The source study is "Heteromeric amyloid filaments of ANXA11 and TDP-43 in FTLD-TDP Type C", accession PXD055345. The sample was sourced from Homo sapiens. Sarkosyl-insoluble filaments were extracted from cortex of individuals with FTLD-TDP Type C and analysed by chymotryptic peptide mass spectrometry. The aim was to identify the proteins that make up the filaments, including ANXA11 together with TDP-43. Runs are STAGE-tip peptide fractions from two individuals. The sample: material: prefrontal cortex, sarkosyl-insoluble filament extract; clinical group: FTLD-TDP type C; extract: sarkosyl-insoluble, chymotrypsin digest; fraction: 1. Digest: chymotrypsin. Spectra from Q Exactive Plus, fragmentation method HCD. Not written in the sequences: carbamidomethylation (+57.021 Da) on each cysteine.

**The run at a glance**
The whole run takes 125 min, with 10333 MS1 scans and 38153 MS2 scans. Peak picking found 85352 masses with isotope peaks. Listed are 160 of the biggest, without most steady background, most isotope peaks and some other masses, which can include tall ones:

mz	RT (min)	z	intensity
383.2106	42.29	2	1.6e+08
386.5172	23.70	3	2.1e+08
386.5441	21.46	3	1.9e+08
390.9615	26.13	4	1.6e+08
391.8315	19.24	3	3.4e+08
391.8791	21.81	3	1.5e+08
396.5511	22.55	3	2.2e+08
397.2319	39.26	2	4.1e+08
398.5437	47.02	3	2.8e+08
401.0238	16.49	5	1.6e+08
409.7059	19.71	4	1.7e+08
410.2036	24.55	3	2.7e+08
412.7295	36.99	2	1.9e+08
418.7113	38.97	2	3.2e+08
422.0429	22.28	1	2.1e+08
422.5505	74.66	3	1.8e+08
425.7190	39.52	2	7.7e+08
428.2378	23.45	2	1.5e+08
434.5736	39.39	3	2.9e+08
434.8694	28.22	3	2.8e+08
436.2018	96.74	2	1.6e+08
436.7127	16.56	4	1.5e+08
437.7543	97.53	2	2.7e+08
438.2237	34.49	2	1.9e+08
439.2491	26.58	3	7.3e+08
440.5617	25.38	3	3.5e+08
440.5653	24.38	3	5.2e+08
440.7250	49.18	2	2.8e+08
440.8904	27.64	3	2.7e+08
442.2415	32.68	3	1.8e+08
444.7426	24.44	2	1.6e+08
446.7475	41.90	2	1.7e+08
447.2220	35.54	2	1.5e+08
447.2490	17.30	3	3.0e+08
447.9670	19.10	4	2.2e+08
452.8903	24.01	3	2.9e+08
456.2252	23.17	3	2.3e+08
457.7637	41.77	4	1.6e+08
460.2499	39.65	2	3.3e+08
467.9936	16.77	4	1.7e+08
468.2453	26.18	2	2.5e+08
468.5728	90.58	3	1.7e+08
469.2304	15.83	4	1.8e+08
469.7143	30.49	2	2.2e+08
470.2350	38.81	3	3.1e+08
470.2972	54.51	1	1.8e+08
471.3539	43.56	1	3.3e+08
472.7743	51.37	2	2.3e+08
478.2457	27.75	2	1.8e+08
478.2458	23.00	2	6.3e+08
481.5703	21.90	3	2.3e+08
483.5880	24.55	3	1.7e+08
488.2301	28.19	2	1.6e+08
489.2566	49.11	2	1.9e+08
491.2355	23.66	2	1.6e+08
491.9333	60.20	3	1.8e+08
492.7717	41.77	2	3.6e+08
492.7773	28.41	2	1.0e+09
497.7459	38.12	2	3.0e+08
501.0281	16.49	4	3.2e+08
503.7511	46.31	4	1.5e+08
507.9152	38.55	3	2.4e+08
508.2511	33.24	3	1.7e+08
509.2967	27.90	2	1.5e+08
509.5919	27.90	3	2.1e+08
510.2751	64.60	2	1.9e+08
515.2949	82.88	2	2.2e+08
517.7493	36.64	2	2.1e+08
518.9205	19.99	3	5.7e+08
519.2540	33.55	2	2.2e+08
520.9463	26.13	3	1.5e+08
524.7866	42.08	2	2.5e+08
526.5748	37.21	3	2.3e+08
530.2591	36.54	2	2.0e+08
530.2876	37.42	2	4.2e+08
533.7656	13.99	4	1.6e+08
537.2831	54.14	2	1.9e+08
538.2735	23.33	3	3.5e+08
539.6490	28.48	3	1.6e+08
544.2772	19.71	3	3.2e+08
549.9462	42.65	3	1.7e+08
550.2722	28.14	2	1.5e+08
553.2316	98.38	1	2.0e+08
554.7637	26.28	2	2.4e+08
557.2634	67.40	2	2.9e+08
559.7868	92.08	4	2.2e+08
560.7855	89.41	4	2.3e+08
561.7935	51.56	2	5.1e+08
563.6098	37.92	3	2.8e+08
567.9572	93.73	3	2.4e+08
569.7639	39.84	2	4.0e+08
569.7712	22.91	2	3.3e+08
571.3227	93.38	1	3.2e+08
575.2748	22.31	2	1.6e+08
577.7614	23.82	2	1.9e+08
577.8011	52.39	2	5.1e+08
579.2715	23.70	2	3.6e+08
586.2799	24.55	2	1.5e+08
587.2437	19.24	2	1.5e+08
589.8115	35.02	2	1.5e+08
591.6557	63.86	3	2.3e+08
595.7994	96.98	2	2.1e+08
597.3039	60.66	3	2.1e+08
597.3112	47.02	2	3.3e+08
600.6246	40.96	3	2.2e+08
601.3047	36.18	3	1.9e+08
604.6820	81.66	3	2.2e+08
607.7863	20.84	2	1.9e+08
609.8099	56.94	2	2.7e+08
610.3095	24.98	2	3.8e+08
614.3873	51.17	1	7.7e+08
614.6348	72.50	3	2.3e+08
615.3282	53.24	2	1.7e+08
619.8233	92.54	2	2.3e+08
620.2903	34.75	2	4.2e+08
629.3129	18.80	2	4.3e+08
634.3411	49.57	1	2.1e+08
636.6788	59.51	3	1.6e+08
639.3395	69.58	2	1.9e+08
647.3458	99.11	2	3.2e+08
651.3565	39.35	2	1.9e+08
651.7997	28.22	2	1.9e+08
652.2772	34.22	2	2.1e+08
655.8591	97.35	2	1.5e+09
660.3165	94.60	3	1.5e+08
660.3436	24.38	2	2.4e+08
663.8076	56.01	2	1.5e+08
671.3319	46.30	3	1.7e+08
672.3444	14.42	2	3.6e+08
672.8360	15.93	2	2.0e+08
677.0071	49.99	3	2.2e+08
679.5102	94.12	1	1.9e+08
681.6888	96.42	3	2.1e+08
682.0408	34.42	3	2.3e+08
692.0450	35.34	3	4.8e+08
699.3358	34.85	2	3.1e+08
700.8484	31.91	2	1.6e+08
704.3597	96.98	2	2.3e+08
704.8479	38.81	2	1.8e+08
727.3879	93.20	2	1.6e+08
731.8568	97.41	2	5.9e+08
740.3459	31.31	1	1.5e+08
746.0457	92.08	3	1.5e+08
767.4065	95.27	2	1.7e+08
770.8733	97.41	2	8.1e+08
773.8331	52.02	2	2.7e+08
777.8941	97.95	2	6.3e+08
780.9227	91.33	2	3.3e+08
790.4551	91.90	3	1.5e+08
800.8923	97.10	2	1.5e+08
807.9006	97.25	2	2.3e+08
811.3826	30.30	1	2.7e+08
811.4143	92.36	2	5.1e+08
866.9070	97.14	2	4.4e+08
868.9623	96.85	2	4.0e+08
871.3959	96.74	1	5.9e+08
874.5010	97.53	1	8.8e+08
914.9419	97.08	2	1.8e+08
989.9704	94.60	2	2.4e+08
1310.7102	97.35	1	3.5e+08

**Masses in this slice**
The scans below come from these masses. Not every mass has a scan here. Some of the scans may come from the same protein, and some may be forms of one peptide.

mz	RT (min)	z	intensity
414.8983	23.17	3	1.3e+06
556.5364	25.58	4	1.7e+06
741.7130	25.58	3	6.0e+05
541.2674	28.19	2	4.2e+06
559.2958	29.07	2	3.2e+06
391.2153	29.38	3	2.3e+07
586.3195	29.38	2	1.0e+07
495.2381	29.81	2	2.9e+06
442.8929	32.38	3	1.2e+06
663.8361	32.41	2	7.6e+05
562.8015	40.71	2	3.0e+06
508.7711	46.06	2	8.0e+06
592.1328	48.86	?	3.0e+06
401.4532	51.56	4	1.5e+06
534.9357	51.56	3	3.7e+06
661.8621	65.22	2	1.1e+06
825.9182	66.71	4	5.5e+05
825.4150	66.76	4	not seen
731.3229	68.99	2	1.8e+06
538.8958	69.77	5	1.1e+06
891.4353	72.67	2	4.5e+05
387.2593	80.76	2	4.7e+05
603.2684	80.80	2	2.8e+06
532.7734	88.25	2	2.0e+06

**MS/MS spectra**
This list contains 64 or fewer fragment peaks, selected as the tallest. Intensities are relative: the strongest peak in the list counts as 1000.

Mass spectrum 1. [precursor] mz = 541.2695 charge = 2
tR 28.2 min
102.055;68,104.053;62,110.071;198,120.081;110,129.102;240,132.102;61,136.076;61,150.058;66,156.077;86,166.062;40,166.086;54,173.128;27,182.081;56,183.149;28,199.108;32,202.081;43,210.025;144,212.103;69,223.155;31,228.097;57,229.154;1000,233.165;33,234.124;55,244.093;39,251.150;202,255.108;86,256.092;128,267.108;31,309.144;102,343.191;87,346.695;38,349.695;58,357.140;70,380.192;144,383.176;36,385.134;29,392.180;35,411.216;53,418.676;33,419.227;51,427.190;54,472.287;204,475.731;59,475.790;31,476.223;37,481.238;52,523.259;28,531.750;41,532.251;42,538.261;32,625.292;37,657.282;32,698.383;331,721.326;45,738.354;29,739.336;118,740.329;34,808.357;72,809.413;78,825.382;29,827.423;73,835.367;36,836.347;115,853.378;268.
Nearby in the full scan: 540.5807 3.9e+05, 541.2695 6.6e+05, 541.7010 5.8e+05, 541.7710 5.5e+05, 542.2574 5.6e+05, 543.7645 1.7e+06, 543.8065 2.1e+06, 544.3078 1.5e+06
Interpretation: LHETGSNNPL (prob. 0.90)
Protein: Cytochrome b (MT-CYB, P00156)
Ions assigned:
| m/z | ion |
|---|---|
| 132.102 | y1 |
| 229.154 | y2 |
| 251.150 | b2 |
| 380.192 | b3 |
| 481.238 | b4 |
| 538.261 | b5 |
| 625.292 | b6 |
| 739.336 | b7 |
| 853.378 | b8 |
| 427.190 | b8^2 |
| 721.326 | b7-H2O |
| 835.367 | b8-H2O |
| 836.347 | b8-NH3 |
| 418.676 | b8-NH3^2 |
| 223.155 | a2 |
| 825.382 | a8 |
| 202.081 | internal SN |
| 212.103 | internal NP |
| 267.108 | internal HE |
| 102.055 | imm(E) |
| 110.071 | imm(H) |

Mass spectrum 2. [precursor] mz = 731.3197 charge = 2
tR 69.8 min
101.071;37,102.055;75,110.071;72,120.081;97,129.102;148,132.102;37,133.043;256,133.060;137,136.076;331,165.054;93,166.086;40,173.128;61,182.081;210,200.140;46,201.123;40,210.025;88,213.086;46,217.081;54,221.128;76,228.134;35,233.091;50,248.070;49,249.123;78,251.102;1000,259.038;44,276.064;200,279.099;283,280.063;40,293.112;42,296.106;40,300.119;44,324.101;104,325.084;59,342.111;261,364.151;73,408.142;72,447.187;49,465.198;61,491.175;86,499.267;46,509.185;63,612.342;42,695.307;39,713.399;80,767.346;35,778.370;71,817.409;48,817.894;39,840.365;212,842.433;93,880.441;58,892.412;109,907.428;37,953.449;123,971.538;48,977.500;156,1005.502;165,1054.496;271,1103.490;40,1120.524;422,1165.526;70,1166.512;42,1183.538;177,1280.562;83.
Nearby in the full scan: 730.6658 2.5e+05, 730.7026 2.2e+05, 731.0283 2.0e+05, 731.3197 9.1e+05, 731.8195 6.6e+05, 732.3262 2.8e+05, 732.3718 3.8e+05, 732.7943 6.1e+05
Interpretation: DYETIRNIDCY (prob. 0.99)
Protein: Membrane-bound acylglycerophosphatidylinositol O-acyltransferase MBOAT7 (MBOAT7, Q96N66)
Ions assigned:
| m/z | ion |
|---|---|
| 182.081 | y1 |
| 342.111 | y2 |
| 840.365 | y6 |
| 953.449 | y7 |
| 1054.496 | y8 |
| 1183.538 | y9 |
| 279.099 | b2 |
| 408.142 | b3 |
| 509.185 | b4 |
| 778.370 | b6 |
| 892.412 | b7 |
| 1005.502 | b8 |
| 1120.524 | b9 |
| 1280.562 | b10 |
| 324.101 | y2-H2O |
| 1165.526 | y9-H2O |
| 1166.512 | y9-NH3 |
| 491.175 | b4-H2O |
| 1103.490 | b9-NH3 |
| 251.102 | a2 |
| 977.500 | a8 |
| 200.140 | internal NI-CO |
| 228.134 | internal NI |
| 248.070 | internal DC-CO |
| 276.064 | internal DC |
| 293.112 | internal YE |
| 102.055 | imm(E) |
| 133.043 | imm(C(cam)) |
| 136.076 | imm(Y) |

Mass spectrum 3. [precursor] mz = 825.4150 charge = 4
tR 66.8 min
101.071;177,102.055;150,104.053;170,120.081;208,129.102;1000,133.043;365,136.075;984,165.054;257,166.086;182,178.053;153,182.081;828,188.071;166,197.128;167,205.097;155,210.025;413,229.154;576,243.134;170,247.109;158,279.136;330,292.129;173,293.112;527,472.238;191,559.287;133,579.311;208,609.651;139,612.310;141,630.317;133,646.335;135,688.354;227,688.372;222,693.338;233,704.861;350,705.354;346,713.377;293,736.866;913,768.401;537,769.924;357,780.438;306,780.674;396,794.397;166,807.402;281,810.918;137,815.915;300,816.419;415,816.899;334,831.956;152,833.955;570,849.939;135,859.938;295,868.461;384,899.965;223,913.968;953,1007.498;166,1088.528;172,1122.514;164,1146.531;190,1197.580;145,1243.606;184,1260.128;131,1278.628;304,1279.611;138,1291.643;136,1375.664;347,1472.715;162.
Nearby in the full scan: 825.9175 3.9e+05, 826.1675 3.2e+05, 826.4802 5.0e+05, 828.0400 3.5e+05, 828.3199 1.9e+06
Interpretation: GAYPVAAKARAGGGPTLQCPPPSSPEKAASLEY (prob. 0.90)
Protein: Membrane-bound acylglycerophosphatidylinositol O-acyltransferase MBOAT7 (MBOAT7, Q96N66)
Ions assigned:
| m/z | ion |
|---|---|
| 182.081 | y1 |
| 1007.498 | y9 |
| 1278.628 | y12 |
| 1375.664 | y13 |
| 688.354 | y13^2 |
| 1472.715 | y14 |
| 736.866 | y14^2 |
| 816.899 | y15^2 |
| 292.129 | b3 |
| 559.287 | b6 |
| 630.317 | b7 |
| 713.377 | b16^2 |
| 769.924 | b17^2 |
| 833.955 | b18^2 |
| 913.968 | b19^2 |
| 609.651 | b19^3 |
| 293.112 | y2-H2O |
| 612.310 | b7-H2O |
| 704.861 | b16-NH3^2 |
| 101.071 | a2 |
| 197.128 | internal PV |
| 243.134 | internal LE |
| 102.055 | imm(E) |
| 133.043 | imm(C(cam)) |
| 136.075 | imm(Y) |

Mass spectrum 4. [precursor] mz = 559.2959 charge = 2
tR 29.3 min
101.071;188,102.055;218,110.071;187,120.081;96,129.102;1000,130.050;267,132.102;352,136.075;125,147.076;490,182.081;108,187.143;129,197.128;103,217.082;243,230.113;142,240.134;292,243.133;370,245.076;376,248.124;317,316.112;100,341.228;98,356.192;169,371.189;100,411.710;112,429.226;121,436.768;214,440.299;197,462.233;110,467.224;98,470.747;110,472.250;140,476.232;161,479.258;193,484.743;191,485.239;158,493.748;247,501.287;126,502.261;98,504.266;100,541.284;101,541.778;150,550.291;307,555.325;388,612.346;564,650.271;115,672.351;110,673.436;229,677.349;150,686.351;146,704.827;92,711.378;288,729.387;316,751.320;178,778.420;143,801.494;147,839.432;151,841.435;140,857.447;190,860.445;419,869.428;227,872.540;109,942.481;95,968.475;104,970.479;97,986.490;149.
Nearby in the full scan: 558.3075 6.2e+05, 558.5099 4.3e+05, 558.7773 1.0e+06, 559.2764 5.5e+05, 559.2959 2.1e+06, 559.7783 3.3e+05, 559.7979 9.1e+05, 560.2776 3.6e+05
Interpretation: EKSRLDQEL (prob. 0.99)
Protein: Small ribosomal subunit protein uS4 (RPS9, P46781)
Ions assigned:
| m/z | ion |
|---|---|
| 132.102 | y1 |
| 860.445 | y7 |
| 729.387 | b6 |
| 857.447 | b7 |
| 429.226 | b7^2 |
| 986.490 | b8 |
| 493.748 | b8^2 |
| 243.133 | y2-H2O |
| 371.189 | y3-H2O |
| 240.134 | b2-H2O |
| 711.378 | b6-H2O |
| 356.192 | b6-H2O^2 |
| 839.432 | b7-H2O |
| 968.475 | b8-H2O |
| 484.743 | b8-H2O^2 |
| 485.239 | b8-NH3^2 |
| 102.055 | a1 |
| 550.291 | precursor-H2O^2 |
| 472.250 | internal SRLD |
| 101.071 | imm(Q) |

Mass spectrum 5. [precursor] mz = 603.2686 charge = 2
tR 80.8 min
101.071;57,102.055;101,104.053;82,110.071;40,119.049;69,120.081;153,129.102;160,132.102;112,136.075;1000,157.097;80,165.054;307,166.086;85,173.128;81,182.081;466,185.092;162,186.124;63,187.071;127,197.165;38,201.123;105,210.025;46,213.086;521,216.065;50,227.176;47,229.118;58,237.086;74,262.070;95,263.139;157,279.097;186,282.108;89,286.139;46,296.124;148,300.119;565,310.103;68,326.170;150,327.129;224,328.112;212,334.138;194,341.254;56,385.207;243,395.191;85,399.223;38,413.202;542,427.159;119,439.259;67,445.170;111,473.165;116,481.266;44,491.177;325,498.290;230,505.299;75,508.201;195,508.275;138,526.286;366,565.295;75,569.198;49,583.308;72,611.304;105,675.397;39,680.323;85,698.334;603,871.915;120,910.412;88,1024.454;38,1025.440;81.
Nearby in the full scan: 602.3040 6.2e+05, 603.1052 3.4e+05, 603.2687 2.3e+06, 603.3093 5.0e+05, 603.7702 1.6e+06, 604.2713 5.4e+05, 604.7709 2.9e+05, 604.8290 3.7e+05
Interpretation: SPDLLGDPDNY (prob. 0.99)
Protein: Cytochrome b (MT-CYB, P00156)
Ions assigned:
| m/z | ion |
|---|---|
| 182.081 | y1 |
| 296.124 | y2 |
| 508.201 | y4 |
| 185.092 | b2 |
| 300.119 | b3 |
| 413.202 | b4 |
| 526.286 | b5 |
| 583.308 | b6 |
| 698.334 | b7 |
| 910.412 | b9 |
| 1024.454 | b10 |
| 279.097 | y2-NH3 |
| 491.177 | y4-NH3 |
| 282.108 | b3-H2O |
| 395.191 | b4-H2O |
| 508.275 | b5-H2O |
| 565.295 | b6-H2O |
| 680.323 | b7-H2O |
| 157.097 | a2 |
| 385.207 | a4 |
| 498.290 | a5 |
| 201.123 | internal DL-CO |
| 213.086 | internal PD |
| 227.176 | internal LL |
| 229.118 | internal DL |
| 286.139 | internal LGD |
| 326.170 | internal PDL |
| 327.129 | internal PDN |
| 328.112 | internal DPD |
| 399.223 | internal DLLG |
| 611.304 | internal PDLLGD |
| 136.075 | imm(Y) |

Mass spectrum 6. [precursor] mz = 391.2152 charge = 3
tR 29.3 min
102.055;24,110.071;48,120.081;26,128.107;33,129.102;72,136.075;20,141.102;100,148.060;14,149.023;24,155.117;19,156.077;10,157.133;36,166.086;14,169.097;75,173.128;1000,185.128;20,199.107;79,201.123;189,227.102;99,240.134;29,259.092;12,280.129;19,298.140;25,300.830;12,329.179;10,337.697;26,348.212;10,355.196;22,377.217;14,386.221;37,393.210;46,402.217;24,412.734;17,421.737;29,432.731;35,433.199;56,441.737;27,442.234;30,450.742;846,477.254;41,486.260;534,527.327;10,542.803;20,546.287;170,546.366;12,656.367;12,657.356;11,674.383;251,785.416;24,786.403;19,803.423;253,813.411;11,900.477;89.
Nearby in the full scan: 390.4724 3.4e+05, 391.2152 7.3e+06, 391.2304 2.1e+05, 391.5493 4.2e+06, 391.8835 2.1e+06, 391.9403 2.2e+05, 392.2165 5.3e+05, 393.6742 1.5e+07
Interpretation: SLAPEKLREE (prob. 0.99)
Protein: Membrane-bound acylglycerophosphatidylinositol O-acyltransferase MBOAT7 (MBOAT7, Q96N66)
Ions assigned:
| m/z | ion |
|---|---|
| 148.060 | y1 |
| 433.199 | y3 |
| 546.287 | y4 |
| 674.383 | y5 |
| 337.697 | y5^2 |
| 803.423 | y6 |
| 402.217 | y6^2 |
| 900.477 | y7 |
| 450.742 | y7^2 |
| 300.830 | y7^3 |
| 486.260 | y8^2 |
| 542.803 | y9^2 |
| 201.123 | b2 |
| 259.092 | y2-H2O |
| 656.367 | y5-H2O |
| 657.356 | y5-NH3 |
| 329.179 | y5-NH3^2 |
| 785.416 | y6-H2O |
| 786.403 | y6-NH3 |
| 393.210 | y6-H2O^2 |
| 441.737 | y7-H2O^2 |
| 477.254 | y8-H2O^2 |
| 173.128 | a2 |
| 141.102 | internal AP-CO |
| 157.133 | internal LA-CO |
| 169.097 | internal AP |
| 185.128 | internal LA |
| 199.107 | internal PE-CO |
| 227.102 | internal PE |
| 280.129 | internal APE-H2O |
| 298.140 | internal APE |
| 355.196 | internal PEK |
| 527.327 | internal EKLR |
| 102.055 | imm(E) |

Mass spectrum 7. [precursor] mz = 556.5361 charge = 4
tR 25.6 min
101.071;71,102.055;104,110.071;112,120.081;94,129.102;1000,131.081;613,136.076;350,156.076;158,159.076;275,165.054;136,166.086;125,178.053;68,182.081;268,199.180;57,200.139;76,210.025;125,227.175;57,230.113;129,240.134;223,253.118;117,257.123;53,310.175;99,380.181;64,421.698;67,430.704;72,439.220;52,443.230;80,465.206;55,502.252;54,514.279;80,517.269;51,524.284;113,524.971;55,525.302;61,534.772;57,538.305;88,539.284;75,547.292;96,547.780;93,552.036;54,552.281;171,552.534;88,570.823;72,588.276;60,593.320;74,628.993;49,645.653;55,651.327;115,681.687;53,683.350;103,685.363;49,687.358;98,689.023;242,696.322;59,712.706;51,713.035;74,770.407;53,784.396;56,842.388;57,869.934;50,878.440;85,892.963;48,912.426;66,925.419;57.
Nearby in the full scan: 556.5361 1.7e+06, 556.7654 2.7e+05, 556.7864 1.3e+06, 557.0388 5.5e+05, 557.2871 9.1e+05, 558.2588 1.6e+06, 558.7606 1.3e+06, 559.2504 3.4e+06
Interpretation: SALERQKDEKITQQEEKY (prob. 0.99)
Protein: RB1-inducible coiled-coil protein 1 (RB1CC1, Q8TDY2)
Ions assigned:
| m/z | ion |
|---|---|
| 182.081 | y1 |
| 310.175 | y2 |
| 439.220 | y3 |
| 696.322 | y5 |
| 925.419 | y7 |
| 651.327 | y15^3 |
| 689.023 | y16^3 |
| 712.706 | y17^3 |
| 159.076 | b2 |
| 685.363 | b6 |
| 593.320 | b10^2 |
| 892.963 | b15^2 |
| 539.284 | b5-H2O |
| 131.081 | a2 |
| 552.036 | precursor-H2O^4 |
| 552.281 | precursor-NH3^4 |
| 101.071 | imm(Q) |
| 102.055 | imm(E) |
| 136.076 | imm(Y) |
| 552.534 | precursor-NH3^4+i |
| 713.035 | y17^3+i |

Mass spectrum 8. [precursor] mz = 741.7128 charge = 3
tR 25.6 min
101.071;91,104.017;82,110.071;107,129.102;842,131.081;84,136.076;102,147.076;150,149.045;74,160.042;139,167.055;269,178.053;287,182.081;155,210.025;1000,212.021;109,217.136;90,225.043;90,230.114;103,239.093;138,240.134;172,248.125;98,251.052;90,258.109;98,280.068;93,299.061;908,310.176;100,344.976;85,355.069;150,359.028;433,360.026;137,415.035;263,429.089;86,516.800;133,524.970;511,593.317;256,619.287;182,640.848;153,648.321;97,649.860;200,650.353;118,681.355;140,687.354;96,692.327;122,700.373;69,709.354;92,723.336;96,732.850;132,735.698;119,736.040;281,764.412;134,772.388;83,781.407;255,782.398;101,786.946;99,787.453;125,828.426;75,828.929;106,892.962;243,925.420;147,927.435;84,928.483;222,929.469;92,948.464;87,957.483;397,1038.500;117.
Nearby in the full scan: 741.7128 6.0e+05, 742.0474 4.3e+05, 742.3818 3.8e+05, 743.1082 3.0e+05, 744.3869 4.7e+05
Same neutral mass as scan 7, at another charge and at about the same time. Recurring here: scan 7's b10^2, b15^2, y1, y2 and y7.
Interpretation: SALERQKDEKITQQEEKY (prob. 0.99)
Protein: RB1-inducible coiled-coil protein 1 (RB1CC1, Q8TDY2)
Ions assigned:
| m/z | ion |
|---|---|
| 182.081 | y1 |
| 310.176 | y2 |
| 925.420 | y7 |
| 1038.500 | y8 |
| 648.321 | y10^2 |
| 928.483 | b8 |
| 593.317 | b10^2 |
| 649.860 | b11^2 |
| 700.373 | b12^2 |
| 764.412 | b13^2 |
| 828.426 | b14^2 |
| 892.962 | b15^2 |
| 957.483 | b16^2 |
| 147.076 | y2-NH3^2 |
| 640.848 | b11-H2O^2 |
| 948.464 | b16-H2O^2 |
| 131.081 | a2 |
| 735.698 | precursor-H2O^3 |
| 736.040 | precursor-NH3^3 |
| 101.071 | imm(Q) |
| 136.076 | imm(Y) |
| 828.929 | b14^2+i |

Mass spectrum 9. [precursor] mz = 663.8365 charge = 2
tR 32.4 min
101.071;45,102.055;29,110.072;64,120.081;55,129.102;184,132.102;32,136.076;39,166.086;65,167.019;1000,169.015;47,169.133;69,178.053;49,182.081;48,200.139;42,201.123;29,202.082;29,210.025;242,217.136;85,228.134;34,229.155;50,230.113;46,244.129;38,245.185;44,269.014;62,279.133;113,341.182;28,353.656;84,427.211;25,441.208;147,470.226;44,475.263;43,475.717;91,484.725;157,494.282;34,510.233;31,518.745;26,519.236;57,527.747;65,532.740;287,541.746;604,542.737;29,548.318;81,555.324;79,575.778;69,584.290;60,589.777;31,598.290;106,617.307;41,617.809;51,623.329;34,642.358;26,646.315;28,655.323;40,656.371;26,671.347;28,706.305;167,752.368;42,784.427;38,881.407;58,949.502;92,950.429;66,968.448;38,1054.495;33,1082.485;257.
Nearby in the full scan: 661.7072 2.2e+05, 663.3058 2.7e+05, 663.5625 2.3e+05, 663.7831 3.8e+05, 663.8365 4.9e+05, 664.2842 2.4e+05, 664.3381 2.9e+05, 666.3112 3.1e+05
Interpretation: ISRHEEESNIL (prob. 0.99)
Protein: RB1-inducible coiled-coil protein 1 (RB1CC1, Q8TDY2)
Ions assigned:
| m/z | ion |
|---|---|
| 132.102 | y1 |
| 245.185 | y2 |
| 201.123 | b2 |
| 494.282 | b4 |
| 623.329 | b5 |
| 752.368 | b6 |
| 881.407 | b7 |
| 441.208 | b7^2 |
| 968.448 | b8 |
| 484.725 | b8^2 |
| 1082.485 | b9 |
| 541.746 | b9^2 |
| 598.290 | b10^2 |
| 950.429 | b8-H2O |
| 475.717 | b8-H2O^2 |
| 532.740 | b9-H2O^2 |
| 589.777 | b10-NH3^2 |
| 1054.495 | a9 |
| 655.323 | precursor-NH3^2 |
| 102.055 | imm(E) |
| 110.072 | imm(H) |

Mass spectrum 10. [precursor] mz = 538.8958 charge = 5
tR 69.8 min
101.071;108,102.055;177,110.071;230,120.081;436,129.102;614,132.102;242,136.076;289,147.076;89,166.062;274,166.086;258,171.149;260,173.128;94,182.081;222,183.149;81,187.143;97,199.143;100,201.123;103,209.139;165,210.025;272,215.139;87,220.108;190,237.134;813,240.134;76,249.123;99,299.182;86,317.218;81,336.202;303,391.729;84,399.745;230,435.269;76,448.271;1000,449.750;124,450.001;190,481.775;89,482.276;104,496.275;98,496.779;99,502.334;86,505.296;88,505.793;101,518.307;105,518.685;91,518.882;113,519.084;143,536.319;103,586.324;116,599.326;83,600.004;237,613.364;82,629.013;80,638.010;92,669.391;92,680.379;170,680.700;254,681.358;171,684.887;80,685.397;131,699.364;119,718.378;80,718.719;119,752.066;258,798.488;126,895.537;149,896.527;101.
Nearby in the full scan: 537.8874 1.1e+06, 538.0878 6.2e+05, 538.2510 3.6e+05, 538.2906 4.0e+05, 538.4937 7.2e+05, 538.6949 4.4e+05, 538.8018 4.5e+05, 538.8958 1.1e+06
Interpretation: VHVVTLEDMREIEKNPPAQGKKGL isolated at M+2 (prob. 0.95)
Protein: RNA-binding protein 12 (RBM12, Q9NTZ6)
Ions assigned:
| m/z | ion |
|---|---|
| 132.102 | y1 |
| 317.218 | y3 |
| 502.334 | y5 |
| 798.488 | y8 |
| 399.745 | y8^2 |
| 895.537 | y9 |
| 448.271 | y9^2 |
| 299.182 | y9^3 |
| 505.296 | y10^2 |
| 599.326 | y16^3 |
| 718.378 | y19^3 |
| 752.066 | y20^3 |
| 518.685 | y23^5 |
| 237.134 | b2 |
| 336.202 | b3 |
| 435.269 | b4 |
| 536.319 | b5 |
| 613.364 | y6-NH3 |
| 496.779 | y10-NH3^2 |
| 518.307 | b5-H2O |
| 209.139 | a2 |
| 171.149 | internal VV-CO |
| 173.128 | internal VT-CO |
| 187.143 | internal TL-CO |
| 199.143 | internal VV |
| 201.123 | internal VT |
| 215.139 | internal TL |
| 101.071 | imm(Q) |
| 102.055 | imm(E) |
| 110.071 | imm(H) |
| 505.793 | y10^2+i |
| 518.882 | y23^5+i |
| 519.084 | y23^5+2i |
| 718.719 | y19^3+i |

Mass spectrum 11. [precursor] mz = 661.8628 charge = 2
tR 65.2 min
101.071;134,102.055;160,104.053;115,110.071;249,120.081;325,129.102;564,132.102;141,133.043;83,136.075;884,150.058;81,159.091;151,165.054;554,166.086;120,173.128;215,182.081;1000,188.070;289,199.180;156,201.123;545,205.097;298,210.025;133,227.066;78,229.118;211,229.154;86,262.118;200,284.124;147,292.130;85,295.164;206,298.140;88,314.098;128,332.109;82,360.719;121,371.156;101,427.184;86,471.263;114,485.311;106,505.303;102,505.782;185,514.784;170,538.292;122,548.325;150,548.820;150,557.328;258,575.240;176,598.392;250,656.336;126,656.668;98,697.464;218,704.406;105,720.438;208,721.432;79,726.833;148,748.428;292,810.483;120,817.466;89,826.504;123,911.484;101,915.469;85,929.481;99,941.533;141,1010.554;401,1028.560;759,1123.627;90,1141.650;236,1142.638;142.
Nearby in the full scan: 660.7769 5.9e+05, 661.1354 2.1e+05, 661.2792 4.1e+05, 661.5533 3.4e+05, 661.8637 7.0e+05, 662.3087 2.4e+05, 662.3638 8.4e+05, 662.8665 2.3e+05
Interpretation: KKLDIVEDSIY (prob. 0.99)
Protein: RNA-binding protein 12 (RBM12, Q9NTZ6)
Ions assigned:
| m/z | ion |
|---|---|
| 182.081 | y1 |
| 295.164 | y2 |
| 485.311 | b4 |
| 598.392 | b5 |
| 697.464 | b6 |
| 826.504 | b7 |
| 941.533 | b8 |
| 471.263 | b8^2 |
| 1028.560 | b9 |
| 514.784 | b9^2 |
| 1141.650 | b10 |
| 1010.554 | b9-H2O |
| 505.782 | b9-H2O^2 |
| 1123.627 | b10-H2O |
| 314.098 | internal EDS-H2O |
| 332.109 | internal EDS |
| 102.055 | imm(E) |
| 136.075 | imm(Y) |

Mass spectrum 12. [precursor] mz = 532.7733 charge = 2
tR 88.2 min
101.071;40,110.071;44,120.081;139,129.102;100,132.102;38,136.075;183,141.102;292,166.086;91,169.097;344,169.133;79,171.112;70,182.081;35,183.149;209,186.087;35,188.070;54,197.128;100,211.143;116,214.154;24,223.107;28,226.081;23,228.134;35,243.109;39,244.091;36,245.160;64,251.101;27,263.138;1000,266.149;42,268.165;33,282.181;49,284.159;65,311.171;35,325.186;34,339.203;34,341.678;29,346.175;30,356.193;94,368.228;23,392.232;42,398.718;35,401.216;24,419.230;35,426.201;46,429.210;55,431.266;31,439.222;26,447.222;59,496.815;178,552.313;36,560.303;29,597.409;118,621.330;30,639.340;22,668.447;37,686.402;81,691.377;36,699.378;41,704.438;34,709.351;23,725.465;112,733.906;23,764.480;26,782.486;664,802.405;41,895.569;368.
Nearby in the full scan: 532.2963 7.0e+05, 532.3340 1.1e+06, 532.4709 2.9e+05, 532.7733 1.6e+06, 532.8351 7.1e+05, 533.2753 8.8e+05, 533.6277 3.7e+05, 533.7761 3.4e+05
Interpretation: IGGQPVSYPF (prob. 0.99)
Protein: Cytochrome b (MT-CYB, P00156)
Ions assigned:
| m/z | ion |
|---|---|
| 166.086 | y1 |
| 263.138 | y2 |
| 426.201 | y3 |
| 709.351 | y6 |
| 171.112 | b2 |
| 228.134 | b3 |
| 356.193 | b4 |
| 552.313 | b6 |
| 639.340 | b7 |
| 802.405 | b8 |
| 621.330 | b7-H2O |
| 243.109 | internal GGQ |
| 266.149 | internal PVS-H2O |
| 284.159 | internal PVS |
| 325.186 | internal QPV |
| 447.222 | internal PVSY |
| 101.071 | imm(Q) |
| 120.081 | imm(F) |
| 136.075 | imm(Y) |
Another precursor seems to contribute: APLGGAPRLVL (2+), giving y1 132.102, b2 169.097, b3 282.181, b4 339.203, y5 597.409, y6 668.447, y7 725.465, y8 782.486, y9 895.569

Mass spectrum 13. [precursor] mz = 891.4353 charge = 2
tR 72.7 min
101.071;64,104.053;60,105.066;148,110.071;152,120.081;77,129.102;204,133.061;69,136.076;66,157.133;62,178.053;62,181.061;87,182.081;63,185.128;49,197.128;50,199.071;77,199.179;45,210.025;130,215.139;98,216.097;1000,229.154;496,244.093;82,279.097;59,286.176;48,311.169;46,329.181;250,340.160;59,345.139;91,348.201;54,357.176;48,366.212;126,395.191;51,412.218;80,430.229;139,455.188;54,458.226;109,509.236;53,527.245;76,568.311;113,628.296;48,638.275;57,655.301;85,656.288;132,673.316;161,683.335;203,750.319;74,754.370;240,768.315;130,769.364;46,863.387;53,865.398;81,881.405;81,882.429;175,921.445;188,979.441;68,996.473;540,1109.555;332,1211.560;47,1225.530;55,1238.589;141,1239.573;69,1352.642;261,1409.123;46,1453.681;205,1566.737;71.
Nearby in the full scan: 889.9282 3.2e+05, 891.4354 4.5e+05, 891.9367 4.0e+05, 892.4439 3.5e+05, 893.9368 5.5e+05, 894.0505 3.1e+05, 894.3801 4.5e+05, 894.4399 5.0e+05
Interpretation: SQLTNEINQADTTHPL (prob. 0.99)
Protein: Exportin-7 (XPO7, Q9UIA9)
Ions assigned:
| m/z | ion |
|---|---|
| 229.154 | y2 |
| 366.212 | y3 |
| 568.311 | y5 |
| 683.335 | y6 |
| 754.370 | y7 |
| 882.429 | y8 |
| 996.473 | y9 |
| 1109.555 | y10 |
| 1238.589 | y11 |
| 1352.642 | y12 |
| 1453.681 | y13 |
| 216.097 | b2 |
| 329.181 | b3 |
| 430.229 | b4 |
| 673.316 | b6 |
| 348.201 | y3-H2O |
| 865.398 | y8-NH3 |
| 979.441 | y9-NH3 |
| 199.071 | b2-NH3 |
| 311.169 | b3-H2O |
| 412.218 | b4-H2O |
| 527.245 | b5-NH3 |
| 655.301 | b6-H2O |
| 656.288 | b6-NH3 |
| 769.364 | b7-NH3 |
| 197.128 | internal LT-H2O |
| 215.139 | internal LT |
| 244.093 | internal NE |
| 340.160 | internal TTH |
| 345.139 | internal TNE |
| 357.176 | internal NEI |
| 455.188 | internal DTTH |
| 458.226 | internal LTNE |
| 101.071 | imm(Q) |
| 110.071 | imm(H) |

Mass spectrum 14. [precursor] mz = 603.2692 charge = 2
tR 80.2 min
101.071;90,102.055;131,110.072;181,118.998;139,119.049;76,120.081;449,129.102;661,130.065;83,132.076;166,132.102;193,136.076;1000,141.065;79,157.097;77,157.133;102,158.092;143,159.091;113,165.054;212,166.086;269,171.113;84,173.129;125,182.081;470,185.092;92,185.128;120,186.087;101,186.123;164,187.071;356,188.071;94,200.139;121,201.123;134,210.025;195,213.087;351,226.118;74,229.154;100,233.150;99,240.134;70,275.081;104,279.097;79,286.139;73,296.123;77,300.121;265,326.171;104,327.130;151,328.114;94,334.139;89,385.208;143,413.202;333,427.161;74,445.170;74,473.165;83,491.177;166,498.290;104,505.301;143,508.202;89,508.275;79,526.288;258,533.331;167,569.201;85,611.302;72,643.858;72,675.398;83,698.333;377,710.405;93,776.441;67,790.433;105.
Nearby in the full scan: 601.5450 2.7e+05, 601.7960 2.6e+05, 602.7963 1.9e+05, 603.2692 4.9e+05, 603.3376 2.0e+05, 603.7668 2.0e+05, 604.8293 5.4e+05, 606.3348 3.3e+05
The same precursor as scan 5. Recurring here: that scan's b2, b3, b4, b5, b7, y1, y2 and y4.
Interpretation: SPDLLGDPDNY (prob. 0.99)
Protein: Cytochrome b (MT-CYB, P00156)
Ions assigned:
| m/z | ion |
|---|---|
| 182.081 | y1 |
| 296.123 | y2 |
| 508.202 | y4 |
| 185.092 | b2 |
| 300.121 | b3 |
| 413.202 | b4 |
| 526.288 | b5 |
| 698.333 | b7 |
| 279.097 | y2-NH3 |
| 491.177 | y4-NH3 |
| 508.275 | b5-H2O |
| 157.097 | a2 |
| 385.208 | a4 |
| 498.290 | a5 |
| 286.139 | internal LGD |
| 326.171 | internal PDL |
| 327.130 | internal PDN |
| 328.114 | internal DPD |
| 611.302 | internal PDLLGD |
| 136.076 | imm(Y) |

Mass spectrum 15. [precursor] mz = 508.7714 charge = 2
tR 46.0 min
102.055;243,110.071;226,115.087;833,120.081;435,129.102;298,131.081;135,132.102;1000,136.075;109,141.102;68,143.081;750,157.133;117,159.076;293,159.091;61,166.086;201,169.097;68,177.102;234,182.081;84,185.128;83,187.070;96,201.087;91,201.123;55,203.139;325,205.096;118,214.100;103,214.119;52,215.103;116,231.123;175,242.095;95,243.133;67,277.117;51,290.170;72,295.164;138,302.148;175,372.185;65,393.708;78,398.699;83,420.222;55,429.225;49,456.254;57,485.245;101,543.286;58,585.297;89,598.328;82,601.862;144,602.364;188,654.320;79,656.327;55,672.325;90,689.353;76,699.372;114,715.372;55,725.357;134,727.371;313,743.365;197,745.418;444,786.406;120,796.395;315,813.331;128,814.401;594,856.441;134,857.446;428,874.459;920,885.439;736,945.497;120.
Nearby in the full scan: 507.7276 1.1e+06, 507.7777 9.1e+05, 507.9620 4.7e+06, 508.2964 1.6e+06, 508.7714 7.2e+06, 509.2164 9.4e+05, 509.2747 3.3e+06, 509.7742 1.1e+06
Interpretation: AAEGRLESAL (prob. 0.99)
Protein: Membrane-bound acylglycerophosphatidylinositol O-acyltransferase MBOAT7 (MBOAT7, Q96N66)
Ions assigned:
| m/z | ion |
|---|---|
| 132.102 | y1 |
| 203.139 | y2 |
| 290.170 | y3 |
| 745.418 | y7 |
| 874.459 | y8 |
| 945.497 | y9 |
| 143.081 | b2 |
| 485.245 | b5 |
| 598.328 | b6 |
| 727.371 | b7 |
| 814.401 | b8 |
| 885.439 | b9 |
| 185.128 | y2-H2O |
| 429.225 | y8-NH3^2 |
| 796.395 | b8-H2O |
| 398.699 | b8-H2O^2 |
| 115.087 | a2 |
| 699.372 | a7 |
| 786.406 | a8 |
| 857.446 | a9 |
| 131.081 | internal SA-CO |
| 159.076 | internal SA |
| 187.070 | internal EG |
| 201.087 | internal AE |
| 243.133 | internal LE |
| 456.254 | internal EGRL |
| 102.055 | imm(E) |

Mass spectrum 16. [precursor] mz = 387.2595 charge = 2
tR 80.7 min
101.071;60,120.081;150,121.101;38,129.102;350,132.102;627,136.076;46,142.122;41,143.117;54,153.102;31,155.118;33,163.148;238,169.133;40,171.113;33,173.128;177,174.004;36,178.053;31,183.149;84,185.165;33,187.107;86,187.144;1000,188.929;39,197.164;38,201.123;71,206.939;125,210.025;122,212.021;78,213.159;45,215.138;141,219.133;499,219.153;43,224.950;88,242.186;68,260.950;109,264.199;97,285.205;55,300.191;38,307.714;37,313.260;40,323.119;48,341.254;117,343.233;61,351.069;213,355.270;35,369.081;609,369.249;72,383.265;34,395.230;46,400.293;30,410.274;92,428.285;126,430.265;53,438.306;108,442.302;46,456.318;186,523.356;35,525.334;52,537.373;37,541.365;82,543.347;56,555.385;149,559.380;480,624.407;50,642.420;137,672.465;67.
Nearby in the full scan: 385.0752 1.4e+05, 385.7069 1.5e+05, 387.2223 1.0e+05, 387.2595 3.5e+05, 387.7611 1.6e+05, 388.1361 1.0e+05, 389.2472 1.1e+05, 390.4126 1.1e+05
Interpretation: TLKLVSL (prob. 0.99)
Protein: Membrane-bound acylglycerophosphatidylinositol O-acyltransferase MBOAT7 (MBOAT7, Q96N66)
Ions assigned:
| m/z | ion |
|---|---|
| 132.102 | y1 |
| 219.133 | y2 |
| 559.380 | y5 |
| 672.465 | y6 |
| 215.138 | b2 |
| 343.233 | b3 |
| 456.318 | b4 |
| 555.385 | b5 |
| 642.420 | b6 |
| 201.123 | y2-H2O |
| 300.191 | y3-H2O |
| 541.365 | y5-H2O |
| 438.306 | b4-H2O |
| 537.373 | b5-H2O |
| 624.407 | b6-H2O |
| 187.144 | a2 |
| 185.165 | internal LV-CO |
| 187.107 | internal VS |
| 213.159 | internal LV |
| 242.186 | internal LK |
| 341.254 | internal KLV |
| 355.270 | internal LKL |
| 428.285 | internal KLVS |

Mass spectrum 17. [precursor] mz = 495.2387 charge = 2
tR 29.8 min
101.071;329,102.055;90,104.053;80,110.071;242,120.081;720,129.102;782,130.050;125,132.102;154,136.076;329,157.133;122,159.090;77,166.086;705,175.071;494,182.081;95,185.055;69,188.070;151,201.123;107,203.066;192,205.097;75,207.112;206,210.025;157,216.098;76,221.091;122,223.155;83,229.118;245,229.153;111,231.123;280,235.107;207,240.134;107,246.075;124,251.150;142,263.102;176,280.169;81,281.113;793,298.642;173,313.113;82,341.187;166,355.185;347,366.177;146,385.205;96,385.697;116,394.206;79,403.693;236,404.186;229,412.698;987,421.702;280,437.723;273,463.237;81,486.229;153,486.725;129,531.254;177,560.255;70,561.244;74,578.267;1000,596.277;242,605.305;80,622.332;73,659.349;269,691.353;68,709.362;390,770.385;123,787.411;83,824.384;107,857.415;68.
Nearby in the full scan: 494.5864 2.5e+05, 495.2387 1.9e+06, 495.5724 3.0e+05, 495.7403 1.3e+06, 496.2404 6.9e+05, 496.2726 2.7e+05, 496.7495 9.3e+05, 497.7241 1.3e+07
Interpretation: DSQKHIDF (prob. 0.99)
Protein: Small ribosomal subunit protein uS4 (RPS9, P46781)
Ions assigned:
| m/z | ion |
|---|---|
| 166.086 | y1 |
| 281.113 | y2 |
| 531.254 | y4 |
| 659.349 | y5 |
| 787.411 | y6 |
| 394.206 | y6^2 |
| 437.723 | y7^2 |
| 203.066 | b2 |
| 596.277 | b5 |
| 298.642 | b5^2 |
| 709.362 | b6 |
| 355.185 | b6^2 |
| 824.384 | b7 |
| 412.698 | b7^2 |
| 263.102 | y2-H2O |
| 770.385 | y6-NH3 |
| 385.205 | y6-H2O^2 |
| 385.697 | y6-NH3^2 |
| 857.415 | y7-NH3 |
| 185.055 | b2-H2O |
| 313.113 | b3-H2O |
| 578.267 | b5-H2O |
| 691.353 | b6-H2O |
| 403.693 | b7-H2O^2 |
| 404.186 | b7-NH3^2 |
| 175.071 | a2 |
| 486.229 | precursor-H2O^2 |
| 486.725 | precursor-NH3^2 |
| 201.123 | internal ID-CO |
| 216.098 | internal SQ |
| 223.155 | internal HI-CO |
| 229.118 | internal ID |
| 251.150 | internal HI |
| 366.177 | internal HID |
| 101.071 | imm(Q) |
| 110.071 | imm(H) |
| 120.081 | imm(F) |

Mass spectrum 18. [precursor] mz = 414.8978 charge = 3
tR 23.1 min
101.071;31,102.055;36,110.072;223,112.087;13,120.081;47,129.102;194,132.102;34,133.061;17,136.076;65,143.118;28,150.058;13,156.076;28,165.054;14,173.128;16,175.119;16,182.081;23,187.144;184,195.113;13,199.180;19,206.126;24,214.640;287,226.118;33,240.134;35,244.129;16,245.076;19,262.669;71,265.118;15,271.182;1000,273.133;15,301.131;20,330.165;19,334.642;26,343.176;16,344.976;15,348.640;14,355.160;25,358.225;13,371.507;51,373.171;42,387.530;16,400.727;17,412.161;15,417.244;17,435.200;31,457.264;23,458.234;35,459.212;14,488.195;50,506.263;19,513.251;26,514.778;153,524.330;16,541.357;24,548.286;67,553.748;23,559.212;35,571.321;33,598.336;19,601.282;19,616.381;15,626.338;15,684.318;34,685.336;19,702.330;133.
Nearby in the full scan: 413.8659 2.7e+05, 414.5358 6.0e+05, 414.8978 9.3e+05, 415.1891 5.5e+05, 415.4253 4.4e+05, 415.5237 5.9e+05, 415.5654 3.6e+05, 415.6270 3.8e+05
Interpretation: TLDEKDPRRL (prob. 0.99)
Protein: Small ribosomal subunit protein uS4 (RPS9, P46781)
Ions assigned:
| m/z | ion |
|---|---|
| 132.102 | y1 |
| 541.357 | y4 |
| 271.182 | y4^2 |
| 457.264 | y7^2 |
| 514.778 | y8^2 |
| 571.321 | y9^2 |
| 330.165 | b3 |
| 459.212 | b4 |
| 702.330 | b6 |
| 524.330 | y4-NH3 |
| 262.669 | y4-NH3^2 |
| 506.263 | y8-NH3^2 |
| 684.318 | b6-H2O |
| 187.144 | a2 |
| 244.129 | internal KD |
| 245.076 | internal DE |
| 355.160 | internal DEK-H2O |
| 373.171 | internal DEK |
| 488.195 | internal DEKD |
| 102.055 | imm(E) |
| 112.087 | imm(R-NH3) |

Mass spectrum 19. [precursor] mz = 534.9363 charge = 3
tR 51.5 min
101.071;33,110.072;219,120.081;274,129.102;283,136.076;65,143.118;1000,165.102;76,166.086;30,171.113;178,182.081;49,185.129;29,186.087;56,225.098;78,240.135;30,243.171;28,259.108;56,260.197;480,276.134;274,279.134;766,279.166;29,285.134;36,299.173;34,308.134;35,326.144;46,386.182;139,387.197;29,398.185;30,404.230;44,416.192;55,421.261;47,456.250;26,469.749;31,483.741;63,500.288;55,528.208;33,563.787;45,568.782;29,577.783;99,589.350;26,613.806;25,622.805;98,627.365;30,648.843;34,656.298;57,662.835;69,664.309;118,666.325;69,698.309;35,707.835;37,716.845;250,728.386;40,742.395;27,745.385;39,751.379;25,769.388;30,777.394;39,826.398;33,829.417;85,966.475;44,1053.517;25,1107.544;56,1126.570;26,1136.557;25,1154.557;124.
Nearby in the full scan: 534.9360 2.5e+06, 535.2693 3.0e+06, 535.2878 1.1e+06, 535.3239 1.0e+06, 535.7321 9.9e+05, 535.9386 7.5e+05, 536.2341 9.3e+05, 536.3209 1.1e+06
Interpretation: GITSHSDKITFHPY (prob. 0.99)
Protein: Cytochrome b (MT-CYB, P00156)
Ions assigned:
| m/z | ion |
|---|---|
| 182.081 | y1 |
| 279.134 | y2 |
| 416.192 | y3 |
| 664.309 | y5 |
| 777.394 | y6 |
| 1107.544 | y9 |
| 622.805 | y10^2 |
| 666.325 | y11^2 |
| 716.845 | y12^2 |
| 171.113 | b2 |
| 698.309 | b7 |
| 826.398 | b8 |
| 662.835 | b12^2 |
| 613.806 | y10-H2O^2 |
| 707.835 | y12-H2O^2 |
| 143.118 | a2 |
| 225.098 | internal SH |
| 285.134 | internal FH |
| 308.134 | internal TSH-H2O |
| 326.144 | internal TSH |
| 386.182 | internal TFH |
| 110.072 | imm(H) |
| 120.081 | imm(F) |
| 136.076 | imm(Y) |

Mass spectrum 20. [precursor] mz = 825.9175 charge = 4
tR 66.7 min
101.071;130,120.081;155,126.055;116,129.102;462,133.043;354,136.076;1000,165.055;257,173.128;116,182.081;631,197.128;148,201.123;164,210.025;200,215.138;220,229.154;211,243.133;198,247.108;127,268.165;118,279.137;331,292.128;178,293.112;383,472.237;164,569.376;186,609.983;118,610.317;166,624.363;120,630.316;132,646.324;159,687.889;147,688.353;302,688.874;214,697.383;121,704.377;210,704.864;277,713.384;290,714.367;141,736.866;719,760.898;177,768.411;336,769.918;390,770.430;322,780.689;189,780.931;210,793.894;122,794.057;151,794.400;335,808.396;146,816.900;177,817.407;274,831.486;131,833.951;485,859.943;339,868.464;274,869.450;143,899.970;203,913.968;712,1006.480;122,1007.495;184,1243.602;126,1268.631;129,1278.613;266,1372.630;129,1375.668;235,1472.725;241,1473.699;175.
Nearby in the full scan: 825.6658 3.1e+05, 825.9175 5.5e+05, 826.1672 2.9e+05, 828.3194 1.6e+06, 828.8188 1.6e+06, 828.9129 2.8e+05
Interpretation: GAYPVAAKARAGGGPTLQCPPPSSPEKAASLEY isolated at M+2 (prob. 0.90)
Protein: Membrane-bound acylglycerophosphatidylinositol O-acyltransferase MBOAT7 (MBOAT7, Q96N66)
Ions assigned:
| m/z | ion |
|---|---|
| 182.081 | y1 |
| 1007.495 | y9 |
| 1278.613 | y12 |
| 1375.668 | y13 |
| 688.353 | y13^2 |
| 1472.725 | y14 |
| 736.866 | y14^2 |
| 292.128 | b3 |
| 630.316 | b7 |
| 713.384 | b16^2 |
| 769.918 | b17^2 |
| 833.951 | b18^2 |
| 913.968 | b19^2 |
| 293.112 | y2-H2O |
| 704.377 | b16-H2O^2 |
| 704.864 | b16-NH3^2 |
| 101.071 | a2 |
| 173.128 | internal SL-CO |
| 197.128 | internal PV |
| 201.123 | internal SL |
| 215.138 | internal TL |
| 243.133 | internal LE |
| 268.165 | internal PVA |
| 133.043 | imm(C(cam)) |
| 136.076 | imm(Y) |

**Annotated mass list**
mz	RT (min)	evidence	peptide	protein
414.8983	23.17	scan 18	TLDEKDPRRL	RPS9
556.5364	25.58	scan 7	SALERQKDEKITQQEEKY	RB1CC1
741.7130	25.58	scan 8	SALERQKDEKITQQEEKY	RB1CC1
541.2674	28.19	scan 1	LHETGSNNPL	MT-CYB
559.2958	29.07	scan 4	EKSRLDQEL	RPS9
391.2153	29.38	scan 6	SLAPEKLREE	MBOAT7
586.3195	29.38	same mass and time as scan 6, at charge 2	SLAPEKLREE	MBOAT7
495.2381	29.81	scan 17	DSQKHIDF	RPS9
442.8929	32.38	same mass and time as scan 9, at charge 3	ISRHEEESNIL	RB1CC1
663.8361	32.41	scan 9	ISRHEEESNIL	RB1CC1
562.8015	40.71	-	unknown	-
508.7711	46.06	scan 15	AAEGRLESAL	MBOAT7
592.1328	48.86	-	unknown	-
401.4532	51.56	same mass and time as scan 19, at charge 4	GITSHSDKITFHPY	MT-CYB
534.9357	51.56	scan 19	GITSHSDKITFHPY	MT-CYB
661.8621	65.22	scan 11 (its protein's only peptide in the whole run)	KKLDIVEDSIY	RBM12 (rests on one peptide)
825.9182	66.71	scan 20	GAYPVAAKARAGGGPTLQCPPPSSPEKAASLEY isolated at M+2	MBOAT7
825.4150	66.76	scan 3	GAYPVAAKARAGGGPTLQCPPPSSPEKAASLEY	MBOAT7
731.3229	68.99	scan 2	DYETIRNIDCY	MBOAT7
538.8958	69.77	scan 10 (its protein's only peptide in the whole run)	VHVVTLEDMREIEKNPPAQGKKGL isolated at M+2	RBM12 (rests on one peptide)
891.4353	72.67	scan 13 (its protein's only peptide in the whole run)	SQLTNEINQADTTHPL	XPO7 (rests on one peptide)
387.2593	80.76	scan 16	TLKLVSL	MBOAT7
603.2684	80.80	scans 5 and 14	SPDLLGDPDNY	MT-CYB
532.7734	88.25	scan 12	IGGQPVSYPF	MT-CYB

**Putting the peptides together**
- Scans 1, 5, 12, 14 and 19: 4 peptides of Cytochrome b (MT-CYB, P00156). These scans cover residues 200-223, 246-256 and 338-347 of its 380 residues.
- Scans 2, 3, 6, 15, 16 and 20: 5 peptides of Membrane-bound acylglycerophosphatidylinositol O-acyltransferase MBOAT7 (MBOAT7, Q96N66). These scans cover residues 109-115, 262-305, 374-383 and 463-472 of its 472 residues.
- Scans 4, 17 and 18: 3 peptides of Small ribosomal subunit protein uS4 (RPS9, P46781). These scans cover residues 21-29, 62-71 and 152-159 of its 194 residues.
- Scans 7, 8 and 9: 2 peptides of RB1-inducible coiled-coil protein 1 (RB1CC1, Q8TDY2). These scans cover residues 1141-1151 and 1188-1205 of its 1594 residues.
- Scans 10 and 11: 2 peptides of RNA-binding protein 12 (RBM12, Q9NTZ6). These scans cover residues 451-461 and 616-639 of its 932 residues.